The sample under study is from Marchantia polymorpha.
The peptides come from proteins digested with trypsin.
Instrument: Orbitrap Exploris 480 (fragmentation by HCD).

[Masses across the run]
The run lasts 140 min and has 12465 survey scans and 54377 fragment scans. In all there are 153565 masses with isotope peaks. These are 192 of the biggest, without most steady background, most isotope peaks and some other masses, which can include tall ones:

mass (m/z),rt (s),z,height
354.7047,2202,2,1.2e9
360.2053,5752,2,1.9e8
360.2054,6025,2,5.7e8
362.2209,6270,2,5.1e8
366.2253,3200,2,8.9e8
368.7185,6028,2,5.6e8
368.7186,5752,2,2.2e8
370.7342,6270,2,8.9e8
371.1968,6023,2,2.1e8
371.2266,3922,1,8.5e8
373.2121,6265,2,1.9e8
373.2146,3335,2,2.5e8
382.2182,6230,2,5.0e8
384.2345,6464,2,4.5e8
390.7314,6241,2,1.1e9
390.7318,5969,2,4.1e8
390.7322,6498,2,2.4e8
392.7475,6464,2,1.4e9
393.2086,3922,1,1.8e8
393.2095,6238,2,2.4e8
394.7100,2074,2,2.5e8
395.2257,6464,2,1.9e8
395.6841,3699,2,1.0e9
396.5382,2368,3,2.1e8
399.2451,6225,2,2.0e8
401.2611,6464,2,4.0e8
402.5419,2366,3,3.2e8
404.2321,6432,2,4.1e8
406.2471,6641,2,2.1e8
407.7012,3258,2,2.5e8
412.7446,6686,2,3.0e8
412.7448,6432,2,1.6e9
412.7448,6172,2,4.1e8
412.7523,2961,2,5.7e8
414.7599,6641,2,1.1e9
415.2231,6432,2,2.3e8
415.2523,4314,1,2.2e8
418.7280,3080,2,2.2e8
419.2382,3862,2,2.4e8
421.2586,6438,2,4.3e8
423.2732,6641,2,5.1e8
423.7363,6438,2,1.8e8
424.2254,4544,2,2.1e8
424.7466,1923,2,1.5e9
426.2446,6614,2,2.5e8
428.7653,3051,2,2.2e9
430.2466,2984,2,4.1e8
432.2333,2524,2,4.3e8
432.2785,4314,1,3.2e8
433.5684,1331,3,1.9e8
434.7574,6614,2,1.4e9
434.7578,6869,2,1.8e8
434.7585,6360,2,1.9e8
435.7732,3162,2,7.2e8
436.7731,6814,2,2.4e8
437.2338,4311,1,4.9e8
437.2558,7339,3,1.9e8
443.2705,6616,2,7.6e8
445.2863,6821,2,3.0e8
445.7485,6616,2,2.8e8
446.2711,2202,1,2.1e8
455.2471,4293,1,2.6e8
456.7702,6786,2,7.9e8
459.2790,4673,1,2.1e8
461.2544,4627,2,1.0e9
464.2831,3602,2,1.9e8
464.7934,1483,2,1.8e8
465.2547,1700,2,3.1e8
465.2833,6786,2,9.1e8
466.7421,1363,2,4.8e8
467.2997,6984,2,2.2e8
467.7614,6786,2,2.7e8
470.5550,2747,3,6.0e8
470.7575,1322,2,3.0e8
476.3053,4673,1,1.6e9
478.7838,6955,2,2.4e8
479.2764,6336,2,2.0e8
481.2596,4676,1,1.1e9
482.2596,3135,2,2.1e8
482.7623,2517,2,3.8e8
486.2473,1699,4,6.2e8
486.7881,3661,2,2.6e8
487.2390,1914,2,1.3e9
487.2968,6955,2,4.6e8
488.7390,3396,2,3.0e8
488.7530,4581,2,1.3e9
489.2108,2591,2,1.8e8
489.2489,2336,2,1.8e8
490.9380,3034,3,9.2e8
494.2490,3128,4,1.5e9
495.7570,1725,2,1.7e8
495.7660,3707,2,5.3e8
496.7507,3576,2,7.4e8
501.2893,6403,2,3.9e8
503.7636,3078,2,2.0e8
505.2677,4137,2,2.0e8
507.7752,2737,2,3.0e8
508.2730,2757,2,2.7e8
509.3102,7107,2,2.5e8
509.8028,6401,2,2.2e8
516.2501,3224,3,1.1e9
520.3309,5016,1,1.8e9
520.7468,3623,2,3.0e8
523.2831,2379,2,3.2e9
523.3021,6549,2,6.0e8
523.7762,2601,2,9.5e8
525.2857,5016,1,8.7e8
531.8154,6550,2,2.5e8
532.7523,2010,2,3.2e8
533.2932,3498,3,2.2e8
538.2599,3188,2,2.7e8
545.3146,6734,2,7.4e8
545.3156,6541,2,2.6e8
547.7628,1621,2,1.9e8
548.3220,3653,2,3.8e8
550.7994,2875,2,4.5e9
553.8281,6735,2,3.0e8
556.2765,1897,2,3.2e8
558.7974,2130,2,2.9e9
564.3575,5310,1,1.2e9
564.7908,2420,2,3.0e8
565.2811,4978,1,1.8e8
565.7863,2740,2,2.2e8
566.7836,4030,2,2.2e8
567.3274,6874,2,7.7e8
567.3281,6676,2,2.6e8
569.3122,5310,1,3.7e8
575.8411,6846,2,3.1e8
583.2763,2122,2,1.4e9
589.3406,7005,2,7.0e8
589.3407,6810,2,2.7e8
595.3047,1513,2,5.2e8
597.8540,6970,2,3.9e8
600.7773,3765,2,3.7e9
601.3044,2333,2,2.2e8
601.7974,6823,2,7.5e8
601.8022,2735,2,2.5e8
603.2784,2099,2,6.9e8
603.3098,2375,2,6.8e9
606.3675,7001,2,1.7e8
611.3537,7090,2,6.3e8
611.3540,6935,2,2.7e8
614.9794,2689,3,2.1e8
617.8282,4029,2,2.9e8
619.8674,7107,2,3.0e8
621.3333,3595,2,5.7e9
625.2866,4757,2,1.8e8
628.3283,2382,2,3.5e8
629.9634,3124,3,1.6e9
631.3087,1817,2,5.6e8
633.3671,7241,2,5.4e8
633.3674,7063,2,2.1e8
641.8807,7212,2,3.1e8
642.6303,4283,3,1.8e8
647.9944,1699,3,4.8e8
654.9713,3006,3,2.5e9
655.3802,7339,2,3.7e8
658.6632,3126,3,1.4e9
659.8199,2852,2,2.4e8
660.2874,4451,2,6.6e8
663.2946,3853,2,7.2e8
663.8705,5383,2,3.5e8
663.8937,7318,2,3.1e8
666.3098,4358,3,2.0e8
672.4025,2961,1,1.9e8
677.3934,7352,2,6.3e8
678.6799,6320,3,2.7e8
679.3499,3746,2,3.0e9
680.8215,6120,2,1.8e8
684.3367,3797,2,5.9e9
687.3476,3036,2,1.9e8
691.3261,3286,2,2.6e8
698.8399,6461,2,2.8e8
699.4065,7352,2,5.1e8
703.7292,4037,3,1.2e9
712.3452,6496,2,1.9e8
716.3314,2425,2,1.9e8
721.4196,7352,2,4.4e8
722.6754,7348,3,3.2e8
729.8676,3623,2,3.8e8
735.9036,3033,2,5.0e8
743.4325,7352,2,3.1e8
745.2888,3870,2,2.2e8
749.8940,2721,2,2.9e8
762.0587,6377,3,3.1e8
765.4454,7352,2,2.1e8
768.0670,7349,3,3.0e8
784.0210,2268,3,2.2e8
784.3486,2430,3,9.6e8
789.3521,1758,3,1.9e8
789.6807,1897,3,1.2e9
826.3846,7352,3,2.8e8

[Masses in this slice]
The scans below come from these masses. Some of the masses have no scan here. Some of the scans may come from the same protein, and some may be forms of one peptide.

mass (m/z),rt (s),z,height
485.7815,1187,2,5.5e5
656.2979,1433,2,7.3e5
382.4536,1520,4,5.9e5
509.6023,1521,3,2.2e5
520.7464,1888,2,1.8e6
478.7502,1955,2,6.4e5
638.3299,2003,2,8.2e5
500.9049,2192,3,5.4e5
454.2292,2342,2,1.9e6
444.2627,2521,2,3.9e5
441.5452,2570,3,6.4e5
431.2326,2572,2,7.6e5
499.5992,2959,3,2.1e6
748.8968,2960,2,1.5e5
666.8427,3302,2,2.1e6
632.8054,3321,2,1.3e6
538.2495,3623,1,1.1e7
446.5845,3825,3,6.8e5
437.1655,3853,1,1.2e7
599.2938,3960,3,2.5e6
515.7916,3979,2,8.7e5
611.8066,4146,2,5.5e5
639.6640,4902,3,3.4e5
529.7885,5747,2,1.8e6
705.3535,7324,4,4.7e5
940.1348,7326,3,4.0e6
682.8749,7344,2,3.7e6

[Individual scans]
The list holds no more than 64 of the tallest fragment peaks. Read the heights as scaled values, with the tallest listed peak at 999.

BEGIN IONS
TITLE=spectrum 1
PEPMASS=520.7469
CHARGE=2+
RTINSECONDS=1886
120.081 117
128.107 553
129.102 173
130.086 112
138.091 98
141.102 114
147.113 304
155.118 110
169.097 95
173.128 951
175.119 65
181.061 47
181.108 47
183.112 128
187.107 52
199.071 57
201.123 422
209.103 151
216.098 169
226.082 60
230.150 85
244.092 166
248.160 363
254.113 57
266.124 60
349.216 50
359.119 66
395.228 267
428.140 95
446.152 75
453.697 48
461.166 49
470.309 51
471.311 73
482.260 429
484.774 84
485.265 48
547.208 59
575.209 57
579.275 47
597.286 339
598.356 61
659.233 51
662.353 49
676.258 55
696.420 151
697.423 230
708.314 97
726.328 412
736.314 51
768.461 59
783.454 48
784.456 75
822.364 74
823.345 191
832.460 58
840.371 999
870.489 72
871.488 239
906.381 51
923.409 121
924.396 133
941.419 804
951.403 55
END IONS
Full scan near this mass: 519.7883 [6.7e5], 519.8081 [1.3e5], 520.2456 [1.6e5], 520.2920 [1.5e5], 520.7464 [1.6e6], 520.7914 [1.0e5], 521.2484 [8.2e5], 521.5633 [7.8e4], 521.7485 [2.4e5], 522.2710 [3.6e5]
Ions assigned: 147.113 -> y1 | 248.160 -> y2 | 395.228 -> y3 | 482.260 -> y4 | 597.286 -> y5 | 726.328 -> y6 | 840.371 -> y7 | 941.419 -> y8 | 201.123 -> b2 | 129.102 -> y1-18 | 130.086 -> y1-17 | 230.150 -> y2-18 | 579.275 -> y5-18 | 708.314 -> y6-18 | 822.364 -> y7-18 | 823.345 -> y7-17 | 923.409 -> y8-18 | 924.396 -> y8-17 | 183.112 -> b2-18 | 173.128 -> a2 | 216.098 -> TN internal | 226.082 -> NE-18 internal | 244.092 -> NE internal | 359.119 -> NED internal | 446.152 -> NEDS internal | 120.081 -> imm F
Putative peptide: VTNEDSFTK, very high
Protein: BP28 C-terminal domain-containing protein (Mp_1g06160, A0AAF6AM24)

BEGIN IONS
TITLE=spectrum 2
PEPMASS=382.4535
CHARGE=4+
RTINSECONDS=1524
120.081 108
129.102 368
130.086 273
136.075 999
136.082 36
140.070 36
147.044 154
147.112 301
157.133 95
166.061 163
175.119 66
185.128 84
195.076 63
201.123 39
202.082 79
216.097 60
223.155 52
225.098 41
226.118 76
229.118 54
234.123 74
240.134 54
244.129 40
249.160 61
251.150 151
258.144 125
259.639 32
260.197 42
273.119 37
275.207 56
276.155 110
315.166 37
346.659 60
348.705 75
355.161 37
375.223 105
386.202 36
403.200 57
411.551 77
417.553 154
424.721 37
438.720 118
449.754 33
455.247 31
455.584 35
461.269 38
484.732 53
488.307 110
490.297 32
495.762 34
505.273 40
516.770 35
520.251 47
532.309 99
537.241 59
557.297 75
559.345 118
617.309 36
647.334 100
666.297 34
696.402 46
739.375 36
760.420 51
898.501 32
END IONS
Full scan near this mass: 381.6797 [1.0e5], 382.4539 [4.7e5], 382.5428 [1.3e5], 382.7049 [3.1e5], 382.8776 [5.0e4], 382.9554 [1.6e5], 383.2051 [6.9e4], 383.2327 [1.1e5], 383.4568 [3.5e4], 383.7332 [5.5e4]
Ions assigned: 147.112 -> y1 | 276.155 -> y2 | 375.223 -> y3 | 488.307 -> y4 | 559.345 -> y5 | 696.402 -> y6 | 348.705 -> y6^2+ | 898.501 -> y8 | 449.754 -> y8^2+ | 557.297 -> y10^2+ | 417.553 -> y11^3+ | 455.247 -> y12^3+ | 484.732 -> b8^2+ | 520.251 -> b9^2+ | 129.102 -> y1-18 | 130.086 -> y1-17 | 258.144 -> y2-18 | 505.273 -> y9-17^2+ | 617.309 -> y11-17^2+ | 249.160 -> a2 | 157.133 -> AI-28 internal | 185.128 -> AI internal | 201.123 -> VE-28 internal | 216.097 -> SQ internal | 223.155 -> IH-28 internal | 225.098 -> HS internal | 229.118 -> VE internal | 251.150 -> IH internal | 136.075 -> imm Y | 455.584 -> y12^3+ iso1
Putative peptide: YIHSQTTHAIVEK, very high
Protein: RING-type E3 ubiquitin transferase (AXG93_2752s1940, A0A176VTN7)

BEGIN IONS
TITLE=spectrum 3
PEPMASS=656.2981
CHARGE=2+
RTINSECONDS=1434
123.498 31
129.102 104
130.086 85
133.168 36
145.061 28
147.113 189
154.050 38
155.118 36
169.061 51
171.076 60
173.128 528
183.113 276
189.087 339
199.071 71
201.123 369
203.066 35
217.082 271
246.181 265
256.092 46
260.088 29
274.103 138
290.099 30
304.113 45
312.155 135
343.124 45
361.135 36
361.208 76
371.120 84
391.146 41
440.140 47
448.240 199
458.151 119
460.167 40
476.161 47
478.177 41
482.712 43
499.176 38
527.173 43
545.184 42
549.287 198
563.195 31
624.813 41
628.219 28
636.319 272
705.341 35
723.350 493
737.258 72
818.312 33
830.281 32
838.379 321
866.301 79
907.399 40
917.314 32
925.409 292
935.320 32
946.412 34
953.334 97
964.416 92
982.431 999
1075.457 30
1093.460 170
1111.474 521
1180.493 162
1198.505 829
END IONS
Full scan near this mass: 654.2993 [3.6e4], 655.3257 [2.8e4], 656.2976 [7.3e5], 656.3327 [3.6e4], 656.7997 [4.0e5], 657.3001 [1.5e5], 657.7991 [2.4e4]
Ions assigned: 147.113 -> y1 | 246.181 -> y2 | 361.208 -> y3 | 448.240 -> y4 | 549.287 -> y5 | 636.319 -> y6 | 723.350 -> y7 | 838.379 -> y8 | 925.409 -> y9 | 982.431 -> y10 | 1111.474 -> y11 | 1198.505 -> y12 | 201.123 -> b2 | 129.102 -> y1-18 | 130.086 -> y1-17 | 705.341 -> y7-18 | 907.399 -> y9-18 | 964.416 -> y10-18 | 482.712 -> y10-18^2+ | 1093.460 -> y11-18 | 1180.493 -> y12-18 | 183.113 -> b2-18 | 312.155 -> b3-18 | 173.128 -> a2 | 145.061 -> GS internal | 171.076 -> ST-18 internal | 189.087 -> ST internal | 199.071 -> SE-18 internal | 203.066 -> SD internal | 217.082 -> SE internal | 256.092 -> SEG-18 internal | 260.088 -> GSD internal | 274.103 -> SEG internal | 290.099 -> SDS internal | 304.113 -> TSD internal | 361.135 -> SEGS internal | 391.146 -> DSST internal
Putative peptide: ISEGSDSSTSDVK, very high
Protein: BP28 C-terminal domain-containing protein (Mp_1g06160, A0AAF6AM24)

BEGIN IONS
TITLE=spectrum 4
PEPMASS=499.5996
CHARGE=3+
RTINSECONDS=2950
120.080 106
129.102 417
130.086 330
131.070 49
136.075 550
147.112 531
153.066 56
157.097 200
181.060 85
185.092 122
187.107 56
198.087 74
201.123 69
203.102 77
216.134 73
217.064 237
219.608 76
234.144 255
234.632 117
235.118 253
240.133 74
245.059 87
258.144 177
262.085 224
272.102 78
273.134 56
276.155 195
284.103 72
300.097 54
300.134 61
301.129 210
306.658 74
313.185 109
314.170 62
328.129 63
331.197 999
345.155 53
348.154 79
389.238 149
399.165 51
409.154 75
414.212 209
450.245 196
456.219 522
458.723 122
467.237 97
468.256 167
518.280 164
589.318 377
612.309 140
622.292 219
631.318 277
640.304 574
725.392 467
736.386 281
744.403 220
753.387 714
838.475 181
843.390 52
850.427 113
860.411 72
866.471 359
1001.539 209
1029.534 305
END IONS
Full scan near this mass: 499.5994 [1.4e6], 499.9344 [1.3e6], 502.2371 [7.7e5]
Ions assigned: 147.112 -> y1 | 234.144 -> y2 | 331.197 -> y3 | 468.256 -> y4 | 234.632 -> y4^2+ | 631.318 -> y5 | 744.403 -> y6 | 456.219 -> b4 | 640.304 -> b6 | 753.387 -> b7 | 866.471 -> b8 | 1029.534 -> b9 | 129.102 -> y1-18 | 130.086 -> y1-17 | 216.134 -> y2-18 | 313.185 -> y3-18 | 314.170 -> y3-17 | 157.097 -> y3-18^2+ | 450.245 -> y4-18 | 181.060 -> b2-18 | 219.608 -> b4-18^2+ | 622.292 -> b6-18 | 612.309 -> a6 | 725.392 -> a7 | 838.475 -> a8 | 1001.539 -> a9 | 185.092 -> PS internal | 201.123 -> SL internal | 235.118 -> HP internal | 273.134 -> YH-28 internal | 301.129 -> YH internal | 414.212 -> LYH internal | 136.075 -> imm Y
Putative peptide: [-17.0265]-QSTRPSLLYHPSK, very high
Protein: BP28 C-terminal domain-containing protein (Mp_1g06160, A0AAF6AM24)
Apparently also in the isolation window: M[+15.9949]NFAEIEK (2+), giving 262.085 -> b2 | 276.155 -> y2 | 389.238 -> y3 | 409.154 -> b3 | 518.280 -> y4 | 589.318 -> y5 | 736.386 -> y6 | 850.427 -> y7

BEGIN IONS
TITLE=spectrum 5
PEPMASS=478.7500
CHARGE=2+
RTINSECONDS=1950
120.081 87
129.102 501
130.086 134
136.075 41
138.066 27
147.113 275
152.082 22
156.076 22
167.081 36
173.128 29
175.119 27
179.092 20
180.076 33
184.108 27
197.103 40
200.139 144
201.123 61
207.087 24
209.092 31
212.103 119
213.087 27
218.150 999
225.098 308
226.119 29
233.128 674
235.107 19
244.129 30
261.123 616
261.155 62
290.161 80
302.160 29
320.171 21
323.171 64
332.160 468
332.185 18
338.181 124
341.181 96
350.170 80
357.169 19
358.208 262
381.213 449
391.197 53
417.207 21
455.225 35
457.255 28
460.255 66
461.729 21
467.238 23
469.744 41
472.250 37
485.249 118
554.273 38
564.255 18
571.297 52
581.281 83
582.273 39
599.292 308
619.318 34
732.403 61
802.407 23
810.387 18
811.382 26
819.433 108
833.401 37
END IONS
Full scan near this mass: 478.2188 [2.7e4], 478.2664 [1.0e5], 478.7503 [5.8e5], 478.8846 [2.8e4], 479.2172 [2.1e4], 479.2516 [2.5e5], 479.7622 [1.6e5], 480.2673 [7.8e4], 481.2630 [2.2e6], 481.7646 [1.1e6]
Ions assigned: 147.113 -> y1 | 261.155 -> y2 | 358.208 -> y3 | 472.250 -> y4 | 619.318 -> y5 | 732.403 -> y6 | 819.433 -> y7 | 225.098 -> b2 | 338.181 -> b3 | 485.249 -> b4 | 599.292 -> b5 | 810.387 -> b7 | 129.102 -> y1-18 | 130.086 -> y1-17 | 244.129 -> y2-17 | 341.181 -> y3-17 | 455.225 -> y4-17 | 802.407 -> y7-17 | 207.087 -> b2-18 | 320.171 -> b3-18 | 467.238 -> b4-18 | 581.281 -> b5-18 | 197.103 -> a2 | 457.255 -> a4 | 571.297 -> a5 | 469.744 -> prec-18^2+ | 120.081 -> imm F
Putative peptide: HSLFNPNK, very high
Protein: BP28 C-terminal domain-containing protein (Mp_1g06160, A0AAF6AM24)

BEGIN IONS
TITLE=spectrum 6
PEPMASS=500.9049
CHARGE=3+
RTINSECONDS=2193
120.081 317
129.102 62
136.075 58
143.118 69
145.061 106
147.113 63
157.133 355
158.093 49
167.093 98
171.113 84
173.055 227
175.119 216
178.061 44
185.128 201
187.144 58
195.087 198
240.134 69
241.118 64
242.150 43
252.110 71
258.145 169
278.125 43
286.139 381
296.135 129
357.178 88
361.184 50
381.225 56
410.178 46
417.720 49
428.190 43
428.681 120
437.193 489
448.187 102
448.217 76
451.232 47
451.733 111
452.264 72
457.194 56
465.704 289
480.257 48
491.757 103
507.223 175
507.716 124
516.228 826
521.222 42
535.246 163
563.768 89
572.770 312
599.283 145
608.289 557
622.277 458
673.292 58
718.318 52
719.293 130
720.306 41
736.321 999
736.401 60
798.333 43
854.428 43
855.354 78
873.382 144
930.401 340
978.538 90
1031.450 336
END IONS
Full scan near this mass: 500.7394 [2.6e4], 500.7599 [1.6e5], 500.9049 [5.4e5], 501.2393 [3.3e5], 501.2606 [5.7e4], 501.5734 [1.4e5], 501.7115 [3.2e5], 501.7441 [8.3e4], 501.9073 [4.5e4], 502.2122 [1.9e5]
Ions assigned: 175.119 -> y1 | 361.184 -> y3 | 448.217 -> y4 | 535.246 -> y5 | 622.277 -> y6 | 736.321 -> y7 | 873.382 -> y8 | 437.193 -> y8^2+ | 930.401 -> y9 | 465.704 -> y9^2+ | 1031.450 -> y10 | 516.228 -> y10^2+ | 572.770 -> y11^2+ | 608.289 -> y12^2+ | 173.055 -> b2 | 286.139 -> b3 | 357.178 -> b4 | 599.283 -> b13^2+ | 158.093 -> y1-17 | 718.318 -> y7-18 | 719.293 -> y7-17 | 428.190 -> y8-18^2+ | 428.681 -> y8-17^2+ | 457.194 -> y9-17^2+ | 507.223 -> y10-18^2+ | 507.716 -> y10-17^2+ | 563.768 -> y11-18^2+ | 145.061 -> a2 | 258.145 -> a3 | 143.118 -> GL-28 internal | 157.133 -> LA-28 internal | 167.093 -> GH-28 internal | 171.113 -> GL internal | 185.128 -> LA internal | 195.087 -> GH internal | 242.150 -> GLA internal | 252.110 -> HN internal | 278.125 -> TGH-18 internal | 296.135 -> TGH internal | 410.178 -> TGHN internal
Putative peptide: N[+0.9840]GLALTGHNSSSGER, high
Protein: Ricin B lectin domain-containing protein (AXG93_4079s1000, A0A176VUP4)

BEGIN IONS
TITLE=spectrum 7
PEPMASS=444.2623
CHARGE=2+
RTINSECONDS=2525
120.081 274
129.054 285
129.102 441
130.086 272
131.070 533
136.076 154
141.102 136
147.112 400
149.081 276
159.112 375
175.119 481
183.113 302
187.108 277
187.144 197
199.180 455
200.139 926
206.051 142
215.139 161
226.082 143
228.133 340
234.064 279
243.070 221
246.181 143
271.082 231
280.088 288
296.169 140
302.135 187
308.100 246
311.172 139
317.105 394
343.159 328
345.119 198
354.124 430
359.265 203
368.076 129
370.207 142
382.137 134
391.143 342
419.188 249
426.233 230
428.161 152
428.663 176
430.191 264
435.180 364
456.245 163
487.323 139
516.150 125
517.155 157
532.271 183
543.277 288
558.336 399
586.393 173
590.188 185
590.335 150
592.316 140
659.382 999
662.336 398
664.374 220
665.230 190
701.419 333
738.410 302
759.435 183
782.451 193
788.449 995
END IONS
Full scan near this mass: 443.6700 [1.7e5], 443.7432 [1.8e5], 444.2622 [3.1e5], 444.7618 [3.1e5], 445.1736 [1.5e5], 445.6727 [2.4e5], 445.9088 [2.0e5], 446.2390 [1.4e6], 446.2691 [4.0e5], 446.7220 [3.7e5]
Ions assigned: 147.112 -> y1 | 246.181 -> y2 | 359.265 -> y3 | 487.323 -> y4 | 586.393 -> y5 | 701.419 -> y6 | 788.449 -> y7 | 187.108 -> b2 | 302.135 -> b3 | 129.102 -> y1-18 | 130.086 -> y1-17 | 159.112 -> a2
Putative peptide: VSDVQLVK, very high
Protein: Kinesin motor domain-containing protein (AXG93_3233s1070, A0A176WAZ4)

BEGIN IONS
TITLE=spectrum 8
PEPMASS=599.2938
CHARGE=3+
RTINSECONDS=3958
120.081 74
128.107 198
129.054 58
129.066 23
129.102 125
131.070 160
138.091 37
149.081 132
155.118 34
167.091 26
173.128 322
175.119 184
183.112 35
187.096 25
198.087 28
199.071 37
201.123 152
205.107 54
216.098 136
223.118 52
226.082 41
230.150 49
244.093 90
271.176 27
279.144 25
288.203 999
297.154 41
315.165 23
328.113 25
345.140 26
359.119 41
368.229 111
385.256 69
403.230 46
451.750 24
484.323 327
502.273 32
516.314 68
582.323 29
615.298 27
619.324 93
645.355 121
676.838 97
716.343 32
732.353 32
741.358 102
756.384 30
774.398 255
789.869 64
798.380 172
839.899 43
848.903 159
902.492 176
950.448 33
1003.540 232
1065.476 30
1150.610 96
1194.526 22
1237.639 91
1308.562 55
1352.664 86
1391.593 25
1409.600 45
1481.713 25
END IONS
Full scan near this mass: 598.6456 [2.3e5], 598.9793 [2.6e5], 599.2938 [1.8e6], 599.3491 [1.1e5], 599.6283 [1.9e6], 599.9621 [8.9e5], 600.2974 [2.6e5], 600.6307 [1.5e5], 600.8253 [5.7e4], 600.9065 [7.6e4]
Against scan 1, the neutral mass is about 755.38 Da heavier. The peaks in common include that scan's b2. Shifted by that mass: scan 1's y1 to 902.492 (y7 here), y2 to 1003.540 (y8 here), y3 to 1150.610 (y9 here), y4 to 1237.639 (y10 here), y5 to 1352.664 (y11 here).
Ions assigned: 175.119 -> y1 | 288.203 -> y2 | 403.230 -> y3 | 516.314 -> y4 | 645.355 -> y5 | 774.398 -> y6 | 902.492 -> y7 | 451.750 -> y7^2+ | 1003.540 -> y8 | 502.273 -> y8^2+ | 1150.610 -> y9 | 1237.639 -> y10 | 619.324 -> y10^2+ | 1352.664 -> y11 | 676.838 -> y11^2+ | 1481.713 -> y12 | 741.358 -> y12^2+ | 798.380 -> y13^2+ | 848.903 -> y14^2+ | 201.123 -> b2 | 315.165 -> b3 | 271.176 -> y2-17 | 756.384 -> y6-18 | 732.353 -> y12-18^2+ | 789.869 -> y13-17^2+ | 839.899 -> y14-18^2+ | 183.112 -> b2-18 | 297.154 -> b3-18 | 173.128 -> a2 | 198.087 -> TN-18 internal | 216.098 -> TN internal | 226.082 -> NE-18 internal | 230.150 -> TK internal | 244.093 -> NE internal | 345.140 -> TNE internal | 359.119 -> NED internal | 120.081 -> imm F
Putative peptide: VTNEDSFTKEELDIR, very high
Protein: BP28 C-terminal domain-containing protein (Mp_1g06160, A0AAF6AM24)

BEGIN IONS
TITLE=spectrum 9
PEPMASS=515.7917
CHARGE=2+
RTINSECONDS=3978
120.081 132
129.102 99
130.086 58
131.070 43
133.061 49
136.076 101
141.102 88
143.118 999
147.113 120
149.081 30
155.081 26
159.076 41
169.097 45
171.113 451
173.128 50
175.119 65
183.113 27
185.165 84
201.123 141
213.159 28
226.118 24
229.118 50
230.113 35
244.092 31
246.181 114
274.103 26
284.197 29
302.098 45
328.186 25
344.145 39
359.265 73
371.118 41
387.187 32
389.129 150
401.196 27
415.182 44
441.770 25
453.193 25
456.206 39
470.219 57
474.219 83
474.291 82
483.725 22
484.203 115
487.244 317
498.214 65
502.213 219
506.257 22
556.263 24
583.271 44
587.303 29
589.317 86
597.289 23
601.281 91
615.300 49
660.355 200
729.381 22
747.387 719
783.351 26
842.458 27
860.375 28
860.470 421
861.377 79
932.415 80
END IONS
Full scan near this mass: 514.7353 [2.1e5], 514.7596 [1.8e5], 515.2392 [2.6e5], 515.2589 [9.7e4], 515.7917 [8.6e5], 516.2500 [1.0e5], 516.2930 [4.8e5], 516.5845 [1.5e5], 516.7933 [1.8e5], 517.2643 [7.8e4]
Ions assigned: 147.113 -> y1 | 246.181 -> y2 | 359.265 -> y3 | 474.291 -> y4 | 589.317 -> y5 | 660.355 -> y6 | 747.387 -> y7 | 860.470 -> y8 | 171.113 -> b2 | 284.197 -> b3 | 129.102 -> y1-18 | 130.086 -> y1-17 | 729.381 -> y7-18 | 842.458 -> y8-18 | 143.118 -> a2 | 159.076 -> SA internal | 173.128 -> IS-28 internal | 183.113 -> IS-18 internal | 185.165 -> VI-28 internal | 201.123 -> IS internal | 213.159 -> VI internal | 229.118 -> DL internal | 274.103 -> SAD internal | 302.098 -> ADD internal | 328.186 -> DLV internal | 344.145 -> DDL internal | 387.187 -> ISAD internal | 389.129 -> SADD internal | 415.182 -> ADDL internal
Putative peptide: AVISADDLVK, very high
Protein: BP28 C-terminal domain-containing protein (Mp_1g06160, A0AAF6AM24)

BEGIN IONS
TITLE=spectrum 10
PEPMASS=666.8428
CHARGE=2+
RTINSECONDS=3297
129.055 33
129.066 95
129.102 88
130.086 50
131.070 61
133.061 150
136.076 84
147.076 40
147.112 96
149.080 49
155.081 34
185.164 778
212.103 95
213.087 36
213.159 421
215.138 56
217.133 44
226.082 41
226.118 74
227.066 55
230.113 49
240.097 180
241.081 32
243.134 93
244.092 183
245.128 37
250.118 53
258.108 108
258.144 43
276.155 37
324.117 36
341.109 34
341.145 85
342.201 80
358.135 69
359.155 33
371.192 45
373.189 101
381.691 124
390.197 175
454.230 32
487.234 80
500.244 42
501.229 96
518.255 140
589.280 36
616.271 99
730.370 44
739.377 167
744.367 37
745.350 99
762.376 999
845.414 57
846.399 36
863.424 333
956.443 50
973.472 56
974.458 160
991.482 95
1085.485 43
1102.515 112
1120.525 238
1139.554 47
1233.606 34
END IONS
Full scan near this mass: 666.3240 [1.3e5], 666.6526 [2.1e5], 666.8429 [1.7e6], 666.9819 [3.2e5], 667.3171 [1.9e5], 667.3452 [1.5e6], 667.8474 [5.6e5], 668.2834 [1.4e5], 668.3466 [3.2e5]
Ions assigned: 147.112 -> y1 | 276.155 -> y2 | 390.197 -> y3 | 518.255 -> y4 | 762.376 -> y6 | 381.691 -> y6^2+ | 863.424 -> y7 | 991.482 -> y8 | 1120.525 -> y9 | 1233.606 -> y10 | 213.159 -> b2 | 342.201 -> b3 | 129.102 -> y1-18 | 130.086 -> y1-17 | 258.144 -> y2-18 | 500.244 -> y4-18 | 501.229 -> y4-17 | 744.367 -> y6-18 | 745.350 -> y6-17 | 845.414 -> y7-18 | 846.399 -> y7-17 | 973.472 -> y8-18 | 974.458 -> y8-17 | 1102.515 -> y9-18 | 185.164 -> a2 | 212.103 -> QT-18 internal | 215.138 -> LE-28 internal | 217.133 -> PF-28 internal | 226.082 -> NE-18 internal | 230.113 -> QT internal | 240.097 -> EQ-18 internal | 243.134 -> LE internal | 244.092 -> NE internal | 245.128 -> PF internal | 258.108 -> EQ internal | 341.145 -> EQT-18 internal | 359.155 -> EQT internal | 371.192 -> LEQ internal | 373.189 -> PFQ internal | 616.271 -> PFQNE internal
Putative peptide: VLEQTPFQNEK, very high
Protein: BP28 C-terminal domain-containing protein (Mp_1g06160, A0AAF6AM24)

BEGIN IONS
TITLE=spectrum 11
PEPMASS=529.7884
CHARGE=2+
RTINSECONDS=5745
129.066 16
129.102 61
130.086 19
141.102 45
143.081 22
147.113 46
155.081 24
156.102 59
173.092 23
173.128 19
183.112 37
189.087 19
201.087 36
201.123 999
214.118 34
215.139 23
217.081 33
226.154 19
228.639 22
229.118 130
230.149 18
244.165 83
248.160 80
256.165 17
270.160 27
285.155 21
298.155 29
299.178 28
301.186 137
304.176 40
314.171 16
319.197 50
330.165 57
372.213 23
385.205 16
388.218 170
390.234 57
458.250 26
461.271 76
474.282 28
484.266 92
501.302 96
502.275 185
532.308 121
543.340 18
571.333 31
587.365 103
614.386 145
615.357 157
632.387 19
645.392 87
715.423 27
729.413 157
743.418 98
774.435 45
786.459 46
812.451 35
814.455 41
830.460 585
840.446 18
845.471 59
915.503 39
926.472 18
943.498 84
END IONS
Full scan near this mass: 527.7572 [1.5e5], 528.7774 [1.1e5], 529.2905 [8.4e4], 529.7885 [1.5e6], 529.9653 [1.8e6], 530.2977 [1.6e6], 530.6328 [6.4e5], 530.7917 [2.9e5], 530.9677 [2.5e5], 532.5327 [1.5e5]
Ions assigned: 147.113 -> y1 | 244.165 -> y2 | 301.186 -> y3 | 388.218 -> y4 | 501.302 -> y5 | 614.386 -> y6 | 729.413 -> y7 | 830.460 -> y8 | 229.118 -> b2 | 330.165 -> b3 | 129.102 -> y1-18 | 130.086 -> y1-17 | 226.154 -> y2-18 | 812.451 -> y8-18 | 201.123 -> a2 | 155.081 -> GP internal | 189.087 -> TD-28 internal | 215.139 -> IT internal | 217.081 -> TD internal
Putative peptide: DITDLLSGPK, very high
Protein: BP28 C-terminal domain-containing protein (Mp_1g06160, A0AAF6AM24)
Apparently also in the isolation window: RFPTLQAELAAAATK (3+), giving 248.160 -> y2 | 304.176 -> b2 | 319.197 -> y3 | 390.234 -> y4 | 461.271 -> y5 | 502.275 -> b4 | 532.308 -> y6 | 615.357 -> b5 | 645.392 -> y7 | 743.418 -> b6 | 774.435 -> y8 | 814.455 -> b7 | 845.471 -> y9 | 943.498 -> b8

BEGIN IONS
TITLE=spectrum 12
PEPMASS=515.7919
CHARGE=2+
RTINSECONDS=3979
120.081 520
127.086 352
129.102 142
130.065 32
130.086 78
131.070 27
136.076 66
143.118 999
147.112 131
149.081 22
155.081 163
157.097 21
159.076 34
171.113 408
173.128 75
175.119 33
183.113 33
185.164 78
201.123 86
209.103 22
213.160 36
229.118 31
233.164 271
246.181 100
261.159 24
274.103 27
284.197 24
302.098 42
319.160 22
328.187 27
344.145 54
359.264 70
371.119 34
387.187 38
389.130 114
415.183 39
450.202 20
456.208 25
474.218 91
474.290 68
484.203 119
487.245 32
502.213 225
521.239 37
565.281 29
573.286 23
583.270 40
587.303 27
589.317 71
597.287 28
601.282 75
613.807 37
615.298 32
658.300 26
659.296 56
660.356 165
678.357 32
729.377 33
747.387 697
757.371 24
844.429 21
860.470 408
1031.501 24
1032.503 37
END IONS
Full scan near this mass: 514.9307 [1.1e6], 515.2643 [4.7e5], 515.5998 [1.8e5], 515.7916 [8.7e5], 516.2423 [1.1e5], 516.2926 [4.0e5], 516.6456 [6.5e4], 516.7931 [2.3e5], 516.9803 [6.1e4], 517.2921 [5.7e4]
Same precursor as scan 9 and at about the same time. The peaks in common include that scan's y1, y2, y3, y4, y5, y6, y7 and y8.
Ions assigned: 147.112 -> y1 | 246.181 -> y2 | 359.264 -> y3 | 474.290 -> y4 | 589.317 -> y5 | 660.356 -> y6 | 747.387 -> y7 | 860.470 -> y8 | 171.113 -> b2 | 284.197 -> b3 | 129.102 -> y1-18 | 130.086 -> y1-17 | 729.377 -> y7-18 | 143.118 -> a2 | 159.076 -> SA internal | 173.128 -> IS-28 internal | 183.113 -> IS-18 internal | 185.164 -> VI-28 internal | 201.123 -> IS internal | 213.160 -> VI internal | 229.118 -> DL internal | 274.103 -> SAD internal | 302.098 -> ADD internal | 328.187 -> DLV internal | 344.145 -> DDL internal | 387.187 -> ISAD internal | 389.130 -> SADD internal | 415.183 -> ADDL internal
Putative peptide: AVISADDLVK, very high
Protein: BP28 C-terminal domain-containing protein (Mp_1g06160, A0AAF6AM24)
Apparently also in the isolation window: FIGPPSTAIHAMGDK (3+), giving 261.159 -> b2 | 319.160 -> y3 | 450.202 -> y4 | 521.239 -> y5 | 658.300 -> y6

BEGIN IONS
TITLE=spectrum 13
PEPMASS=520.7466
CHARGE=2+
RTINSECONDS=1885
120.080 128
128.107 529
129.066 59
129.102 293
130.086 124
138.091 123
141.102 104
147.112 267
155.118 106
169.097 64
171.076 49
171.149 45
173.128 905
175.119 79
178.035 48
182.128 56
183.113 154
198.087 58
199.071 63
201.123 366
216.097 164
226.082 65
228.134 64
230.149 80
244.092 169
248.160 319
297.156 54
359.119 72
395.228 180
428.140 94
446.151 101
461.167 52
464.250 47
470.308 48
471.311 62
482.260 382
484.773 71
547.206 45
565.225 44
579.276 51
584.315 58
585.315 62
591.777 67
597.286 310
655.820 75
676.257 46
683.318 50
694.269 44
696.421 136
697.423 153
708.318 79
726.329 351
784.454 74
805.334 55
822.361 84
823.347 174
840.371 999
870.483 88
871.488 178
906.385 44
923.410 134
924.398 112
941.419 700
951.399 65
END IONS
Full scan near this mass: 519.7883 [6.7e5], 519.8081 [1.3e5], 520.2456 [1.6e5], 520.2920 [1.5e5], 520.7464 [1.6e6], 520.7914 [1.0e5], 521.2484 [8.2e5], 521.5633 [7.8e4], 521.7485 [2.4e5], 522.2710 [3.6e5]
Same precursor as scan 1 and at about the same time. Recurring here: scan 1's y1, y2, y3, y4, y5, y6, y7 and y8.
Ions assigned: 147.112 -> y1 | 248.160 -> y2 | 395.228 -> y3 | 482.260 -> y4 | 597.286 -> y5 | 726.329 -> y6 | 840.371 -> y7 | 941.419 -> y8 | 201.123 -> b2 | 129.102 -> y1-18 | 130.086 -> y1-17 | 230.149 -> y2-18 | 464.250 -> y4-18 | 579.276 -> y5-18 | 708.318 -> y6-18 | 822.361 -> y7-18 | 823.347 -> y7-17 | 923.410 -> y8-18 | 924.398 -> y8-17 | 183.113 -> b2-18 | 297.156 -> b3-18 | 173.128 -> a2 | 198.087 -> TN-18 internal | 216.097 -> TN internal | 226.082 -> NE-18 internal | 244.092 -> NE internal | 359.119 -> NED internal | 446.151 -> NEDS internal | 120.080 -> imm F
Putative peptide: VTNEDSFTK, very high
Protein: BP28 C-terminal domain-containing protein (Mp_1g06160, A0AAF6AM24)

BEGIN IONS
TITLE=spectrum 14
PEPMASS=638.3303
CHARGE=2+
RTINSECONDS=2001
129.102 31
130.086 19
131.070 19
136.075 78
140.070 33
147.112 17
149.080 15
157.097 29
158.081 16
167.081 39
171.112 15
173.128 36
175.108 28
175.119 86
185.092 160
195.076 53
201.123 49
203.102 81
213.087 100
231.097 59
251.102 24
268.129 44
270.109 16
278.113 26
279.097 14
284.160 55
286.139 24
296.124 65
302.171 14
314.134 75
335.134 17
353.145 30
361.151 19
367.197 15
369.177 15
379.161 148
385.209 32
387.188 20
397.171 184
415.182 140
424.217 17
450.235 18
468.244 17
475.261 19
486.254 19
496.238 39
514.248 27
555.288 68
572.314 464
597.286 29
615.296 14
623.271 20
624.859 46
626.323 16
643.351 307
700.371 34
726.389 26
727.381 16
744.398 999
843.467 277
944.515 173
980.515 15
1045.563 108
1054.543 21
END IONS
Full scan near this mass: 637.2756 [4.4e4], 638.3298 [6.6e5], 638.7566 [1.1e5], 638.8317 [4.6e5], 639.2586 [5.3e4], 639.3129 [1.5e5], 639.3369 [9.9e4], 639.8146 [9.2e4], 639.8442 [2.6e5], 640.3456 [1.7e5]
Ions assigned: 175.119 -> y1 | 475.261 -> y4 | 572.314 -> y5 | 643.351 -> y6 | 744.398 -> y7 | 843.467 -> y8 | 944.515 -> y9 | 1045.563 -> y10 | 231.097 -> b2 | 555.288 -> y5-17 | 626.323 -> y6-17 | 726.389 -> y7-18 | 213.087 -> b2-18 | 314.134 -> b3-18 | 415.182 -> b4-18 | 514.248 -> b5-18 | 615.296 -> b6-18 | 203.102 -> a2 | 173.128 -> TV-28 internal | 201.123 -> TV internal | 284.160 -> TTV-18 internal | 302.171 -> TTV internal
Putative peptide: ETTTVTAPTAQR, very high
Protein: Kinesin motor domain-containing protein (AXG93_3233s1070, A0A176WAZ4)

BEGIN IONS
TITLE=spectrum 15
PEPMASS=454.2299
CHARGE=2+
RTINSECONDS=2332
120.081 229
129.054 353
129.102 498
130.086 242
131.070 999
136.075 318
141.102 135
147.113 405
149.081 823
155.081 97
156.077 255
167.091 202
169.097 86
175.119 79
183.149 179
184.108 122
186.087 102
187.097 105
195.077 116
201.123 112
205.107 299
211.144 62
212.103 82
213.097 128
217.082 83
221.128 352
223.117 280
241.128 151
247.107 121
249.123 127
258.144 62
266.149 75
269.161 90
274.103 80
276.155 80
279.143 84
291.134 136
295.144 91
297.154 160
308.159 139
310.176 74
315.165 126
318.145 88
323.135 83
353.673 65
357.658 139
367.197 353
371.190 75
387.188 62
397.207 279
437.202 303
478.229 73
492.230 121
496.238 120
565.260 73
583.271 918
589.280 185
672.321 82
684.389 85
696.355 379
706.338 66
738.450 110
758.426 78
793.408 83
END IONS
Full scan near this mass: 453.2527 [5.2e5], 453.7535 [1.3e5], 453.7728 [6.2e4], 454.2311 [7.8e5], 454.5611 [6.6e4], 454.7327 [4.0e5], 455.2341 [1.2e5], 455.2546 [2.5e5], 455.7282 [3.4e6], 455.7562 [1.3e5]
Ions assigned: 147.113 -> y1 | 310.176 -> y2 | 367.197 -> y3 | 496.238 -> y4 | 583.271 -> y5 | 696.355 -> y6 | 793.408 -> y7 | 397.207 -> y7^2+ | 212.103 -> b2 | 129.102 -> y1-18 | 130.086 -> y1-17 | 478.229 -> y4-18 | 565.260 -> y5-18 | 195.077 -> b2-17 | 308.159 -> b3-17 | 184.108 -> a2 | 274.103 -> SEG internal | 387.188 -> LSEG internal | 136.075 -> imm Y
Putative peptide: NPLSEGYK, very high
Protein: RING-type E3 ubiquitin transferase (AXG93_2752s1940, A0A176VTN7)

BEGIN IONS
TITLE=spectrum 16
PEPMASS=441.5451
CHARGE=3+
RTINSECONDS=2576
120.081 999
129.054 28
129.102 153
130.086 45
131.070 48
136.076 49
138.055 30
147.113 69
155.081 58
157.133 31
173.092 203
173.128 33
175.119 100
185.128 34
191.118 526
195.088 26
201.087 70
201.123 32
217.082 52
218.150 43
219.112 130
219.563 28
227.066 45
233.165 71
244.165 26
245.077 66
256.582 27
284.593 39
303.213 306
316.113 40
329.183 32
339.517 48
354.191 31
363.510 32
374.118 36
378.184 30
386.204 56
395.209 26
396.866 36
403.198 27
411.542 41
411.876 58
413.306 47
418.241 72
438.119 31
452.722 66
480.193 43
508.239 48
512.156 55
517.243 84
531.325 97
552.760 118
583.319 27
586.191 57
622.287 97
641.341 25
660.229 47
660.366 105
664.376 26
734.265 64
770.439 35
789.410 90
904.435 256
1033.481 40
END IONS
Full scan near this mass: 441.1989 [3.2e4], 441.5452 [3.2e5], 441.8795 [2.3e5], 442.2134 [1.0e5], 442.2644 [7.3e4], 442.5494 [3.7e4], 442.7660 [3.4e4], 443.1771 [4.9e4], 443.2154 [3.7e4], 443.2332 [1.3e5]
Ions assigned: -
Putative peptide: no peptide assigned

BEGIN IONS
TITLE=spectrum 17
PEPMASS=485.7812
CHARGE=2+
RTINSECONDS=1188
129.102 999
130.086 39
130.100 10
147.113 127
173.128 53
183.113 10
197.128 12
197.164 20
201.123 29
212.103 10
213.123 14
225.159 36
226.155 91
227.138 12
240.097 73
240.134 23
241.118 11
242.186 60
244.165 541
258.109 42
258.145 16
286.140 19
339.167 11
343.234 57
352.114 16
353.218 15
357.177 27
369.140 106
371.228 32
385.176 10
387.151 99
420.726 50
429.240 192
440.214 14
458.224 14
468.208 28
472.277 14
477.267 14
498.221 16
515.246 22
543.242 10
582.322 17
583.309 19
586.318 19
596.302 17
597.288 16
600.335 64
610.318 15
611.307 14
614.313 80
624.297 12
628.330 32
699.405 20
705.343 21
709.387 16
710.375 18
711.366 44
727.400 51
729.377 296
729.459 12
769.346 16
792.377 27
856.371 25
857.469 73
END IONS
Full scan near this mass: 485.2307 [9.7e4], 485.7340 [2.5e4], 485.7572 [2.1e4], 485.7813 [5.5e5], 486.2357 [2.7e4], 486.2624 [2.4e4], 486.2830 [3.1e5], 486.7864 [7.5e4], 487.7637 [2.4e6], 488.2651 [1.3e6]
Ions assigned: 147.113 -> y1 | 244.165 -> y2 | 343.234 -> y3 | 472.277 -> y4 | 600.335 -> y5 | 729.377 -> y6 | 857.469 -> y7 | 429.240 -> y7^2+ | 242.186 -> b2 | 371.228 -> b3 | 628.330 -> b5 | 727.400 -> b6 | 129.102 -> y1-18 | 130.086 -> y1-17 | 226.155 -> y2-18 | 227.138 -> y2-17 | 582.322 -> y5-18 | 583.309 -> y5-17 | 711.366 -> y6-18 | 420.726 -> y7-17^2+ | 225.159 -> b2-17 | 353.218 -> b3-18 | 610.318 -> b5-18 | 611.307 -> b5-17 | 709.387 -> b6-18 | 710.375 -> b6-17 | 699.405 -> a6 | 477.267 -> prec-17^2+ | 197.128 -> VP internal | 240.097 -> EQ-18 internal | 240.134 -> KE-18 internal | 258.109 -> EQ internal | 258.145 -> KE internal | 339.167 -> QEV-18 internal | 357.177 -> QEV internal | 369.140 -> EQE-18 internal | 387.151 -> EQE internal | 515.246 -> KEQE internal
Putative peptide: LKEQEVPK, very high
Protein: BP28 C-terminal domain-containing protein (Mp_1g06160, A0AAF6AM24)

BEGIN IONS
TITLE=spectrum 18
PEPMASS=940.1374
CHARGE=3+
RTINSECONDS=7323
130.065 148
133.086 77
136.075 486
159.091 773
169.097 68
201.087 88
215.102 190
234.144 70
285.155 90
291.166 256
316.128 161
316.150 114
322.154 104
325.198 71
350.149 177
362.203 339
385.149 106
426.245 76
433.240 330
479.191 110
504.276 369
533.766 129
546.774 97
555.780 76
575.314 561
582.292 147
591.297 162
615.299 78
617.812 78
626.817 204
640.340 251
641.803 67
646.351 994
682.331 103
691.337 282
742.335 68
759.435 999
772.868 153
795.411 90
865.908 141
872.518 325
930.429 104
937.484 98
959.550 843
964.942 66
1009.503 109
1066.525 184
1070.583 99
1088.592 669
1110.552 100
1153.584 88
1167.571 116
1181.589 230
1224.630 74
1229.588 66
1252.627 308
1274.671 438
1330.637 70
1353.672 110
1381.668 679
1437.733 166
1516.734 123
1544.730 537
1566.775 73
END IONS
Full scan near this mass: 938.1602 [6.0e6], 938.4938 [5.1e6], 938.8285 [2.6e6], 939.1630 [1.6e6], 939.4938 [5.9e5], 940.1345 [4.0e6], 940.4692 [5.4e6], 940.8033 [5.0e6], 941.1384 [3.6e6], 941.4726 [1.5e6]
Ions assigned: 234.144 -> y2 | 291.166 -> y3 | 362.203 -> y4 | 433.240 -> y5 | 504.276 -> y6 | 575.314 -> y7 | 646.351 -> y8 | 759.435 -> y9 | 872.518 -> y10 | 959.550 -> y11 | 1088.592 -> y12 | 1274.671 -> y13 | 1437.733 -> y14 | 1566.775 -> y15 | 215.102 -> b2 | 316.150 -> b3 | 640.340 -> b6 | 1009.503 -> b10 | 1110.552 -> b11 | 555.780 -> b11^2+ | 1181.589 -> b12 | 591.297 -> b12^2+ | 1252.627 -> b13 | 626.817 -> b13^2+ | 1381.668 -> b14 | 691.337 -> b14^2+ | 1544.730 -> b15 | 772.868 -> b15^2+ | 865.908 -> b16^2+ | 930.429 -> b17^2+ | 1070.583 -> y12-18 | 546.774 -> b11-18^2+ | 582.292 -> b12-18^2+ | 617.812 -> b13-18^2+ | 682.331 -> b14-18^2+ | 964.942 -> b18-18^2+ | 1224.630 -> a13 | 1353.672 -> a14 | 1516.734 -> a15 | 169.097 -> PA internal | 201.087 -> AE internal | 285.155 -> AAAA internal | 316.128 -> WE internal | 322.154 -> YW-28 internal | 325.198 -> PAR internal | 350.149 -> YW internal | 426.245 -> TPAR internal | 479.191 -> EYW internal | 136.075 -> imm Y | 159.091 -> imm W
Putative peptide: VDTPARPGSQTAAEYWESLIAAAAAGSK, very high
Protein: C2H2-type domain-containing protein (Mp_5g10240, A0AAF6BGV2)

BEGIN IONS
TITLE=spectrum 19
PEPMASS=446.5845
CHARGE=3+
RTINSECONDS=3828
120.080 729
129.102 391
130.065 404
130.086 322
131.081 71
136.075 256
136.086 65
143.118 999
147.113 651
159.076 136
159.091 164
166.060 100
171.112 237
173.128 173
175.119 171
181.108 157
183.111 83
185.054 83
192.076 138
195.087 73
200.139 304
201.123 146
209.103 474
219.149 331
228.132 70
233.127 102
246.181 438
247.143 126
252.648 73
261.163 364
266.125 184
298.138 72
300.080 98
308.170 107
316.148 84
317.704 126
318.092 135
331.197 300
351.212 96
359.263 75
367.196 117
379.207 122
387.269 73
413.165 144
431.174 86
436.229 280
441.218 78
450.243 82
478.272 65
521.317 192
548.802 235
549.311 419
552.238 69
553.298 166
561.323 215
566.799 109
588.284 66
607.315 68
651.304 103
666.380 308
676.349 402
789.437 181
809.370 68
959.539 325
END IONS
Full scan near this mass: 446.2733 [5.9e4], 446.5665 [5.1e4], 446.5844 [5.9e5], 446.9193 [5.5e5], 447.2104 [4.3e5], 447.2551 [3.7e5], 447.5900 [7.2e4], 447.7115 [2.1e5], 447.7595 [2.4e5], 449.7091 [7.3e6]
Ions assigned: 147.113 -> y1 | 246.181 -> y2 | 359.263 -> y3 | 561.323 -> y5 | 676.349 -> y6 | 789.437 -> y7 | 959.539 -> y9 | 548.802 -> y10^2+ | 171.112 -> b2 | 379.207 -> b4 | 436.229 -> b5 | 549.311 -> b6 | 129.102 -> y1-18 | 130.086 -> y1-17 | 143.118 -> a2 | 351.212 -> a4 | 521.317 -> a6 | 266.125 -> AHG internal | 298.138 -> DSI-18 internal | 300.080 -> DDS-18 internal | 308.170 -> VAH internal | 316.148 -> DSI internal | 318.092 -> DDS internal | 431.174 -> LDDS internal
Putative peptide: AVAHGLLDDSIVK, very high
Protein: Uncharacterized protein (AXG93_1217s1540, A0A176VUH2)

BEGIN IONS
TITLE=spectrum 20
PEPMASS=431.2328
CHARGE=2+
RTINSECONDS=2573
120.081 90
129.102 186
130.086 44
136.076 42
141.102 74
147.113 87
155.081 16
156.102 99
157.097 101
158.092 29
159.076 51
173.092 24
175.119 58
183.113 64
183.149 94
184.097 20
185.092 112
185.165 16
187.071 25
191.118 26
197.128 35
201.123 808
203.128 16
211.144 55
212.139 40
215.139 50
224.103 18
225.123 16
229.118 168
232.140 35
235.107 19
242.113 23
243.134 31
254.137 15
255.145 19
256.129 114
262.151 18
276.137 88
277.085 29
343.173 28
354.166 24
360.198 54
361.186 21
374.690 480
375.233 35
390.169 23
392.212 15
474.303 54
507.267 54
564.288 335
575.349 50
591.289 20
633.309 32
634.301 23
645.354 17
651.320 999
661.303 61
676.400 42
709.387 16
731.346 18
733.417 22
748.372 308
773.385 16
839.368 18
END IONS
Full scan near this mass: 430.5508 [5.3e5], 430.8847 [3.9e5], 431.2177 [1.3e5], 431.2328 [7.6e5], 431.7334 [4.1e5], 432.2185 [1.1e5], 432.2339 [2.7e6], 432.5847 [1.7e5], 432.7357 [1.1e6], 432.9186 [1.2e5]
Ions assigned: 175.119 -> y1 | 232.140 -> y2 | 360.198 -> y3 | 507.267 -> y4 | 254.137 -> y4^2+ | 564.288 -> y5 | 651.320 -> y6 | 748.372 -> y7 | 374.690 -> y7^2+ | 211.144 -> b2 | 158.092 -> y1-17 | 343.173 -> y3-17 | 633.309 -> y6-18 | 731.346 -> y7-17 | 183.149 -> a2 | 157.097 -> PS-28 internal | 185.092 -> PS internal | 224.103 -> PSG-18 internal | 242.113 -> PSG internal | 120.081 -> imm F
Putative peptide: LPSGFQGR, very high
Protein: Kinesin motor domain-containing protein (AXG93_3233s1070, A0A176WAZ4)

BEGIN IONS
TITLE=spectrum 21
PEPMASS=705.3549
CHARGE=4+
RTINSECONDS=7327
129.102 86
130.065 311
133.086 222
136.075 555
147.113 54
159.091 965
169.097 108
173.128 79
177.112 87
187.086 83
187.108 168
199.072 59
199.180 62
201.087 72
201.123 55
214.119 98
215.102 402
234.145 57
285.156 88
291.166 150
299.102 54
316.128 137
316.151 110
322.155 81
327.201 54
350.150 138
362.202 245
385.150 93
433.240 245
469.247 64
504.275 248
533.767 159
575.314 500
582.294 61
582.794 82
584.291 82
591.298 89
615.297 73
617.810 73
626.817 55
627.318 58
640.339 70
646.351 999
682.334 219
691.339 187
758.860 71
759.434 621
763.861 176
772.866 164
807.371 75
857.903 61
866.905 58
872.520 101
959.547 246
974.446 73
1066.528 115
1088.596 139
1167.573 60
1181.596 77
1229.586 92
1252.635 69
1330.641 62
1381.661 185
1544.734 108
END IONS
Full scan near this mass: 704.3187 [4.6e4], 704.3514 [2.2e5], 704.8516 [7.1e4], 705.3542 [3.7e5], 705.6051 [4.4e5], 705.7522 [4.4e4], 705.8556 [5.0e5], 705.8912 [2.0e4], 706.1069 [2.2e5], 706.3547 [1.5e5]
Same neutral mass as scan 18, at another charge and at about the same time. The peaks in common include that scan's y5, y6, y7, y8, y9, y10, y11 and y12.
Ions assigned: 147.113 -> y1 | 234.145 -> y2 | 291.166 -> y3 | 362.202 -> y4 | 433.240 -> y5 | 504.275 -> y6 | 575.314 -> y7 | 646.351 -> y8 | 759.434 -> y9 | 872.520 -> y10 | 959.547 -> y11 | 1088.596 -> y12 | 215.102 -> b2 | 316.151 -> b3 | 640.339 -> b6 | 1181.596 -> b12 | 591.298 -> b12^2+ | 1252.635 -> b13 | 626.817 -> b13^2+ | 1381.661 -> b14 | 691.339 -> b14^2+ | 1544.734 -> b15 | 772.866 -> b15^2+ | 129.102 -> y1-18 | 582.294 -> b12-18^2+ | 617.810 -> b13-18^2+ | 682.334 -> b14-18^2+ | 763.861 -> b15-18^2+ | 187.108 -> a2 | 169.097 -> PA internal | 173.128 -> SL-28 internal | 201.087 -> AE internal | 201.123 -> SL internal | 214.119 -> AAA internal | 285.156 -> AAAA internal | 316.128 -> WE internal | 322.155 -> YW-28 internal | 327.201 -> IAAA internal | 350.150 -> YW internal | 136.075 -> imm Y | 159.091 -> imm W | 582.794 -> b12-18^2+ iso1 | 627.318 -> b13^2+ iso1
Putative peptide: VDTPARPGSQTAAEYWESLIAAAAAGSK, very high
Protein: C2H2-type domain-containing protein (Mp_5g10240, A0AAF6BGV2)

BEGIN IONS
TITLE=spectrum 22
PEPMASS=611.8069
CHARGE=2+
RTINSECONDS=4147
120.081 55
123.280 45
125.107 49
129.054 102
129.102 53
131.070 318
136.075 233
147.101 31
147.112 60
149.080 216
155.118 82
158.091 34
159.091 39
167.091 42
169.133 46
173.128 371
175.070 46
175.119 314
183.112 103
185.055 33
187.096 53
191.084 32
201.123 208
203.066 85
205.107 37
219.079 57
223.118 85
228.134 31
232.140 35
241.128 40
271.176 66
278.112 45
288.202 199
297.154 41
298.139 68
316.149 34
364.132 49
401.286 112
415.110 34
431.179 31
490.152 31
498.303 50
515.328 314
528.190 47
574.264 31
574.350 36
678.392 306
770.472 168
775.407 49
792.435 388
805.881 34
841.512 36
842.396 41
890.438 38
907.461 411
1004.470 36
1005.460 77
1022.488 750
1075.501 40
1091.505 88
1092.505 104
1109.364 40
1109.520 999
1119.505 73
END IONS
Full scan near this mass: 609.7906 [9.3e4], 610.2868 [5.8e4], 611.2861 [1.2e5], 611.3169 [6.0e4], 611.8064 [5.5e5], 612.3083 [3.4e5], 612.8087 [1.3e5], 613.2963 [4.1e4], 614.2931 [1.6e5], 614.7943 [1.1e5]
Ions assigned: 175.119 -> y1 | 288.202 -> y2 | 401.286 -> y3 | 515.328 -> y4 | 678.392 -> y5 | 792.435 -> y6 | 907.461 -> y7 | 1022.488 -> y8 | 1109.520 -> y9 | 201.123 -> b2 | 316.149 -> b3 | 431.179 -> b4 | 158.091 -> y1-17 | 271.176 -> y2-17 | 498.303 -> y4-17 | 775.407 -> y6-17 | 890.438 -> y7-17 | 1004.470 -> y8-18 | 1005.460 -> y8-17 | 1091.505 -> y9-18 | 183.112 -> b2-18 | 298.139 -> b3-18 | 528.190 -> b5-17 | 173.128 -> a2 | 175.070 -> SD-28 internal | 185.055 -> SD-18 internal | 203.066 -> SD internal | 228.134 -> NI internal | 278.112 -> NY internal | 136.075 -> imm Y | 1092.505 -> y9-18 iso1
Putative peptide: LSDDNYNILR, very high
Protein: BP28 C-terminal domain-containing protein (Mp_1g06160, A0AAF6AM24)

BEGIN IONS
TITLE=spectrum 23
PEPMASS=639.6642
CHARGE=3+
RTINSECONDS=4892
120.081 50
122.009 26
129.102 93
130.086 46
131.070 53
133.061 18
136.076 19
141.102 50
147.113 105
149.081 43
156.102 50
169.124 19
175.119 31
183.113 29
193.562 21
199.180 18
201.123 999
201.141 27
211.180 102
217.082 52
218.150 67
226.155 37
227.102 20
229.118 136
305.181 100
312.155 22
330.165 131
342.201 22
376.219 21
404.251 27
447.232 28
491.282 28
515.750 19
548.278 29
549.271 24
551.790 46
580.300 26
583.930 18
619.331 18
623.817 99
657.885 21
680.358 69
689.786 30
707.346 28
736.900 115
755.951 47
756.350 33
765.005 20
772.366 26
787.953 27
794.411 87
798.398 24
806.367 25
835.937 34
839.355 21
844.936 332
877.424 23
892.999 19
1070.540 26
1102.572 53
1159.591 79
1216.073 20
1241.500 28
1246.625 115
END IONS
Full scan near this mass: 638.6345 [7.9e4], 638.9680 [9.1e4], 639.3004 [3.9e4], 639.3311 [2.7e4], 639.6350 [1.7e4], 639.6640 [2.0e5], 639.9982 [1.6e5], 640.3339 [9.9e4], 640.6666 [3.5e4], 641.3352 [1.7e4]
Relative to scan 11, the neutral mass is about 858.41 Da heavier. Shared peaks include scan 11's b2, b3 and y1. Shifted by that mass: scan 11's y2 to 1102.572 (y10 here), y3 to 1159.591 (y11 here), y4 to 1246.625 (y12 here).
Ions assigned: 147.113 -> y1 | 218.150 -> y2 | 305.181 -> y3 | 404.251 -> y4 | 491.282 -> y5 | 877.424 -> y8 | 1102.572 -> y10 | 551.790 -> y10^2+ | 1159.591 -> y11 | 580.300 -> y11^2+ | 1246.625 -> y12 | 623.817 -> y12^2+ | 680.358 -> y13^2+ | 736.900 -> y14^2+ | 794.411 -> y15^2+ | 844.936 -> y16^2+ | 229.118 -> b2 | 330.165 -> b3 | 129.102 -> y1-18 | 130.086 -> y1-17 | 835.937 -> y16-18^2+ | 312.155 -> b3-18 | 798.398 -> b15-17^2+ | 201.123 -> a2 | 217.082 -> TD internal | 226.155 -> PK internal | 342.201 -> DLL internal
Putative peptide: DITDLLSGPKEEQSVSAK, very high
Protein: BP28 C-terminal domain-containing protein (Mp_1g06160, A0AAF6AM24)

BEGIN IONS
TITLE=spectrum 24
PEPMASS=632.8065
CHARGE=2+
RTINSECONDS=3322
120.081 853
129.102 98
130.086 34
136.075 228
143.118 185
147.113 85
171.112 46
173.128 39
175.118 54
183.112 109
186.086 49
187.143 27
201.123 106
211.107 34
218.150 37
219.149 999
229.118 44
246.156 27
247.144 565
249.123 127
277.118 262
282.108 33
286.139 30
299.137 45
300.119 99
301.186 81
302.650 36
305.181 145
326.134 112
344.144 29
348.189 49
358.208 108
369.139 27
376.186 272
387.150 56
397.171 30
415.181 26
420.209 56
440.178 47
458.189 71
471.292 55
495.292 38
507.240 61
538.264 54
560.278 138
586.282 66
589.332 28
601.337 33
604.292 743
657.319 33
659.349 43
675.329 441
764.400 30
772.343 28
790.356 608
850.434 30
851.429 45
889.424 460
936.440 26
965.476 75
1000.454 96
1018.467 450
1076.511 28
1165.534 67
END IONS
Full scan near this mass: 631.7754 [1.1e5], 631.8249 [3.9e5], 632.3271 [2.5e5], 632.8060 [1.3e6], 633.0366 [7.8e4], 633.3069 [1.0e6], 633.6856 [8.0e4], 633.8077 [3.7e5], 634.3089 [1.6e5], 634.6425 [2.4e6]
Ions assigned: 147.113 -> y1 | 218.150 -> y2 | 305.181 -> y3 | 420.209 -> y4 | 507.240 -> y5 | 604.292 -> y6 | 302.650 -> y6^2+ | 675.329 -> y7 | 790.356 -> y8 | 889.424 -> y9 | 1018.467 -> y10 | 1165.534 -> y11 | 247.144 -> b2 | 376.186 -> b3 | 129.102 -> y1-18 | 130.086 -> y1-17 | 201.123 -> y2-17 | 586.282 -> y6-18 | 657.319 -> y7-18 | 772.343 -> y8-18 | 1000.454 -> y10-18 | 219.149 -> a2 | 348.189 -> a3 | 211.107 -> EV-18 internal | 229.118 -> EV internal | 249.123 -> FE-28 internal | 277.118 -> FE internal | 282.108 -> PSD-18 internal | 286.139 -> VDA internal | 300.119 -> PSD internal | 326.134 -> EVD-18 internal | 344.144 -> EVD internal | 387.150 -> PSDS internal | 415.181 -> EVDA internal | 458.189 -> PSDSA internal | 120.081 -> imm F
Putative peptide: VFEVDAPSDSAK, very high
Protein: leucine--tRNA ligase (AXG93_2423s1010, A0A176VR86)

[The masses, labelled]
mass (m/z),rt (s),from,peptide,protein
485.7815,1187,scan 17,LKEQEVPK,BP28 C-terminal domain-containing protein (A0AAF6AM24)
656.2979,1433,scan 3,ISEGSDSSTSDVK,BP28 C-terminal domain-containing protein (A0AAF6AM24)
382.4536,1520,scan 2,YIHSQTTHAIVEK,RING-type E3 ubiquitin transferase (A0A176VTN7)
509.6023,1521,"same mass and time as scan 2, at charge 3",YIHSQTTHAIVEK,RING-type E3 ubiquitin transferase (A0A176VTN7)
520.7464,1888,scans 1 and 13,VTNEDSFTK,BP28 C-terminal domain-containing protein (A0AAF6AM24)
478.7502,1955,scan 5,HSLFNPNK,BP28 C-terminal domain-containing protein (A0AAF6AM24)
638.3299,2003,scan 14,ETTTVTAPTAQR,Kinesin motor domain-containing protein (A0A176WAZ4)
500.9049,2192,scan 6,N[+0.9840]GLALTGHNSSSGER,Ricin B lectin domain-containing protein (A0A176VUP4)
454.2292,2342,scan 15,NPLSEGYK,RING-type E3 ubiquitin transferase (A0A176VTN7)
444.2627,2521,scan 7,VSDVQLVK,Kinesin motor domain-containing protein (A0A176WAZ4)
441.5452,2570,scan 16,unassigned,-
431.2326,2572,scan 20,LPSGFQGR,Kinesin motor domain-containing protein (A0A176WAZ4)
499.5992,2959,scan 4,[-17.0265]-QSTRPSLLYHPSK,BP28 C-terminal domain-containing protein (A0AAF6AM24)
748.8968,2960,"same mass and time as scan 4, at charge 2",[-17.0265]-QSTRPSLLYHPSK,BP28 C-terminal domain-containing protein (A0AAF6AM24)
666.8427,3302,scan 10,VLEQTPFQNEK,BP28 C-terminal domain-containing protein (A0AAF6AM24)
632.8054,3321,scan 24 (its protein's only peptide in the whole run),VFEVDAPSDSAK,leucine--tRNA ligase (A0A176VR86) (rests on one peptide)
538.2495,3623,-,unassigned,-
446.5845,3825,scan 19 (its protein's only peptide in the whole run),AVAHGLLDDSIVK,Uncharacterized protein (A0A176VUH2) (rests on one peptide)
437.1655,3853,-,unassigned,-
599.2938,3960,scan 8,VTNEDSFTKEELDIR,BP28 C-terminal domain-containing protein (A0AAF6AM24)
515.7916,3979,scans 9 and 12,AVISADDLVK,BP28 C-terminal domain-containing protein (A0AAF6AM24)
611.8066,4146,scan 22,LSDDNYNILR,BP28 C-terminal domain-containing protein (A0AAF6AM24)
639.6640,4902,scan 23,DITDLLSGPKEEQSVSAK,BP28 C-terminal domain-containing protein (A0AAF6AM24)
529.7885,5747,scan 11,DITDLLSGPK,BP28 C-terminal domain-containing protein (A0AAF6AM24)
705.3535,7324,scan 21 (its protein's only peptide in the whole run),VDTPARPGSQTAAEYWESLIAAAAAGSK,C2H2-type domain-containing protein (A0AAF6BGV2) (rests on one peptide)
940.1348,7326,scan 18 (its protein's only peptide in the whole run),VDTPARPGSQTAAEYWESLIAAAAAGSK,C2H2-type domain-containing protein (A0AAF6BGV2) (rests on one peptide)
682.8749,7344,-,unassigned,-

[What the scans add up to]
- Scans 1, 3, 4, 5, 8, 9, 10, 11, 12, 13, 17, 22 and 23: 11 peptides of BP28 C-terminal domain-containing protein (Mp_1g06160, A0AAF6AM24). These scans cover residues 24-36, 68-75, 513-532, 554-566, 630-640, 1588-1595, 1609-1623 and 1629-1646 of its 2153 residues.
- Scans 2 and 15: 2 peptides of RING-type E3 ubiquitin transferase (AXG93_2752s1940, A0A176VTN7). These scans cover residues 258-278 of its 457 residues.
- Scans 7, 14 and 20: 3 peptides of Kinesin motor domain-containing protein (AXG93_3233s1070, A0A176WAZ4). These scans cover residues 616-623, 782-793 and 888-895 of its 1337 residues.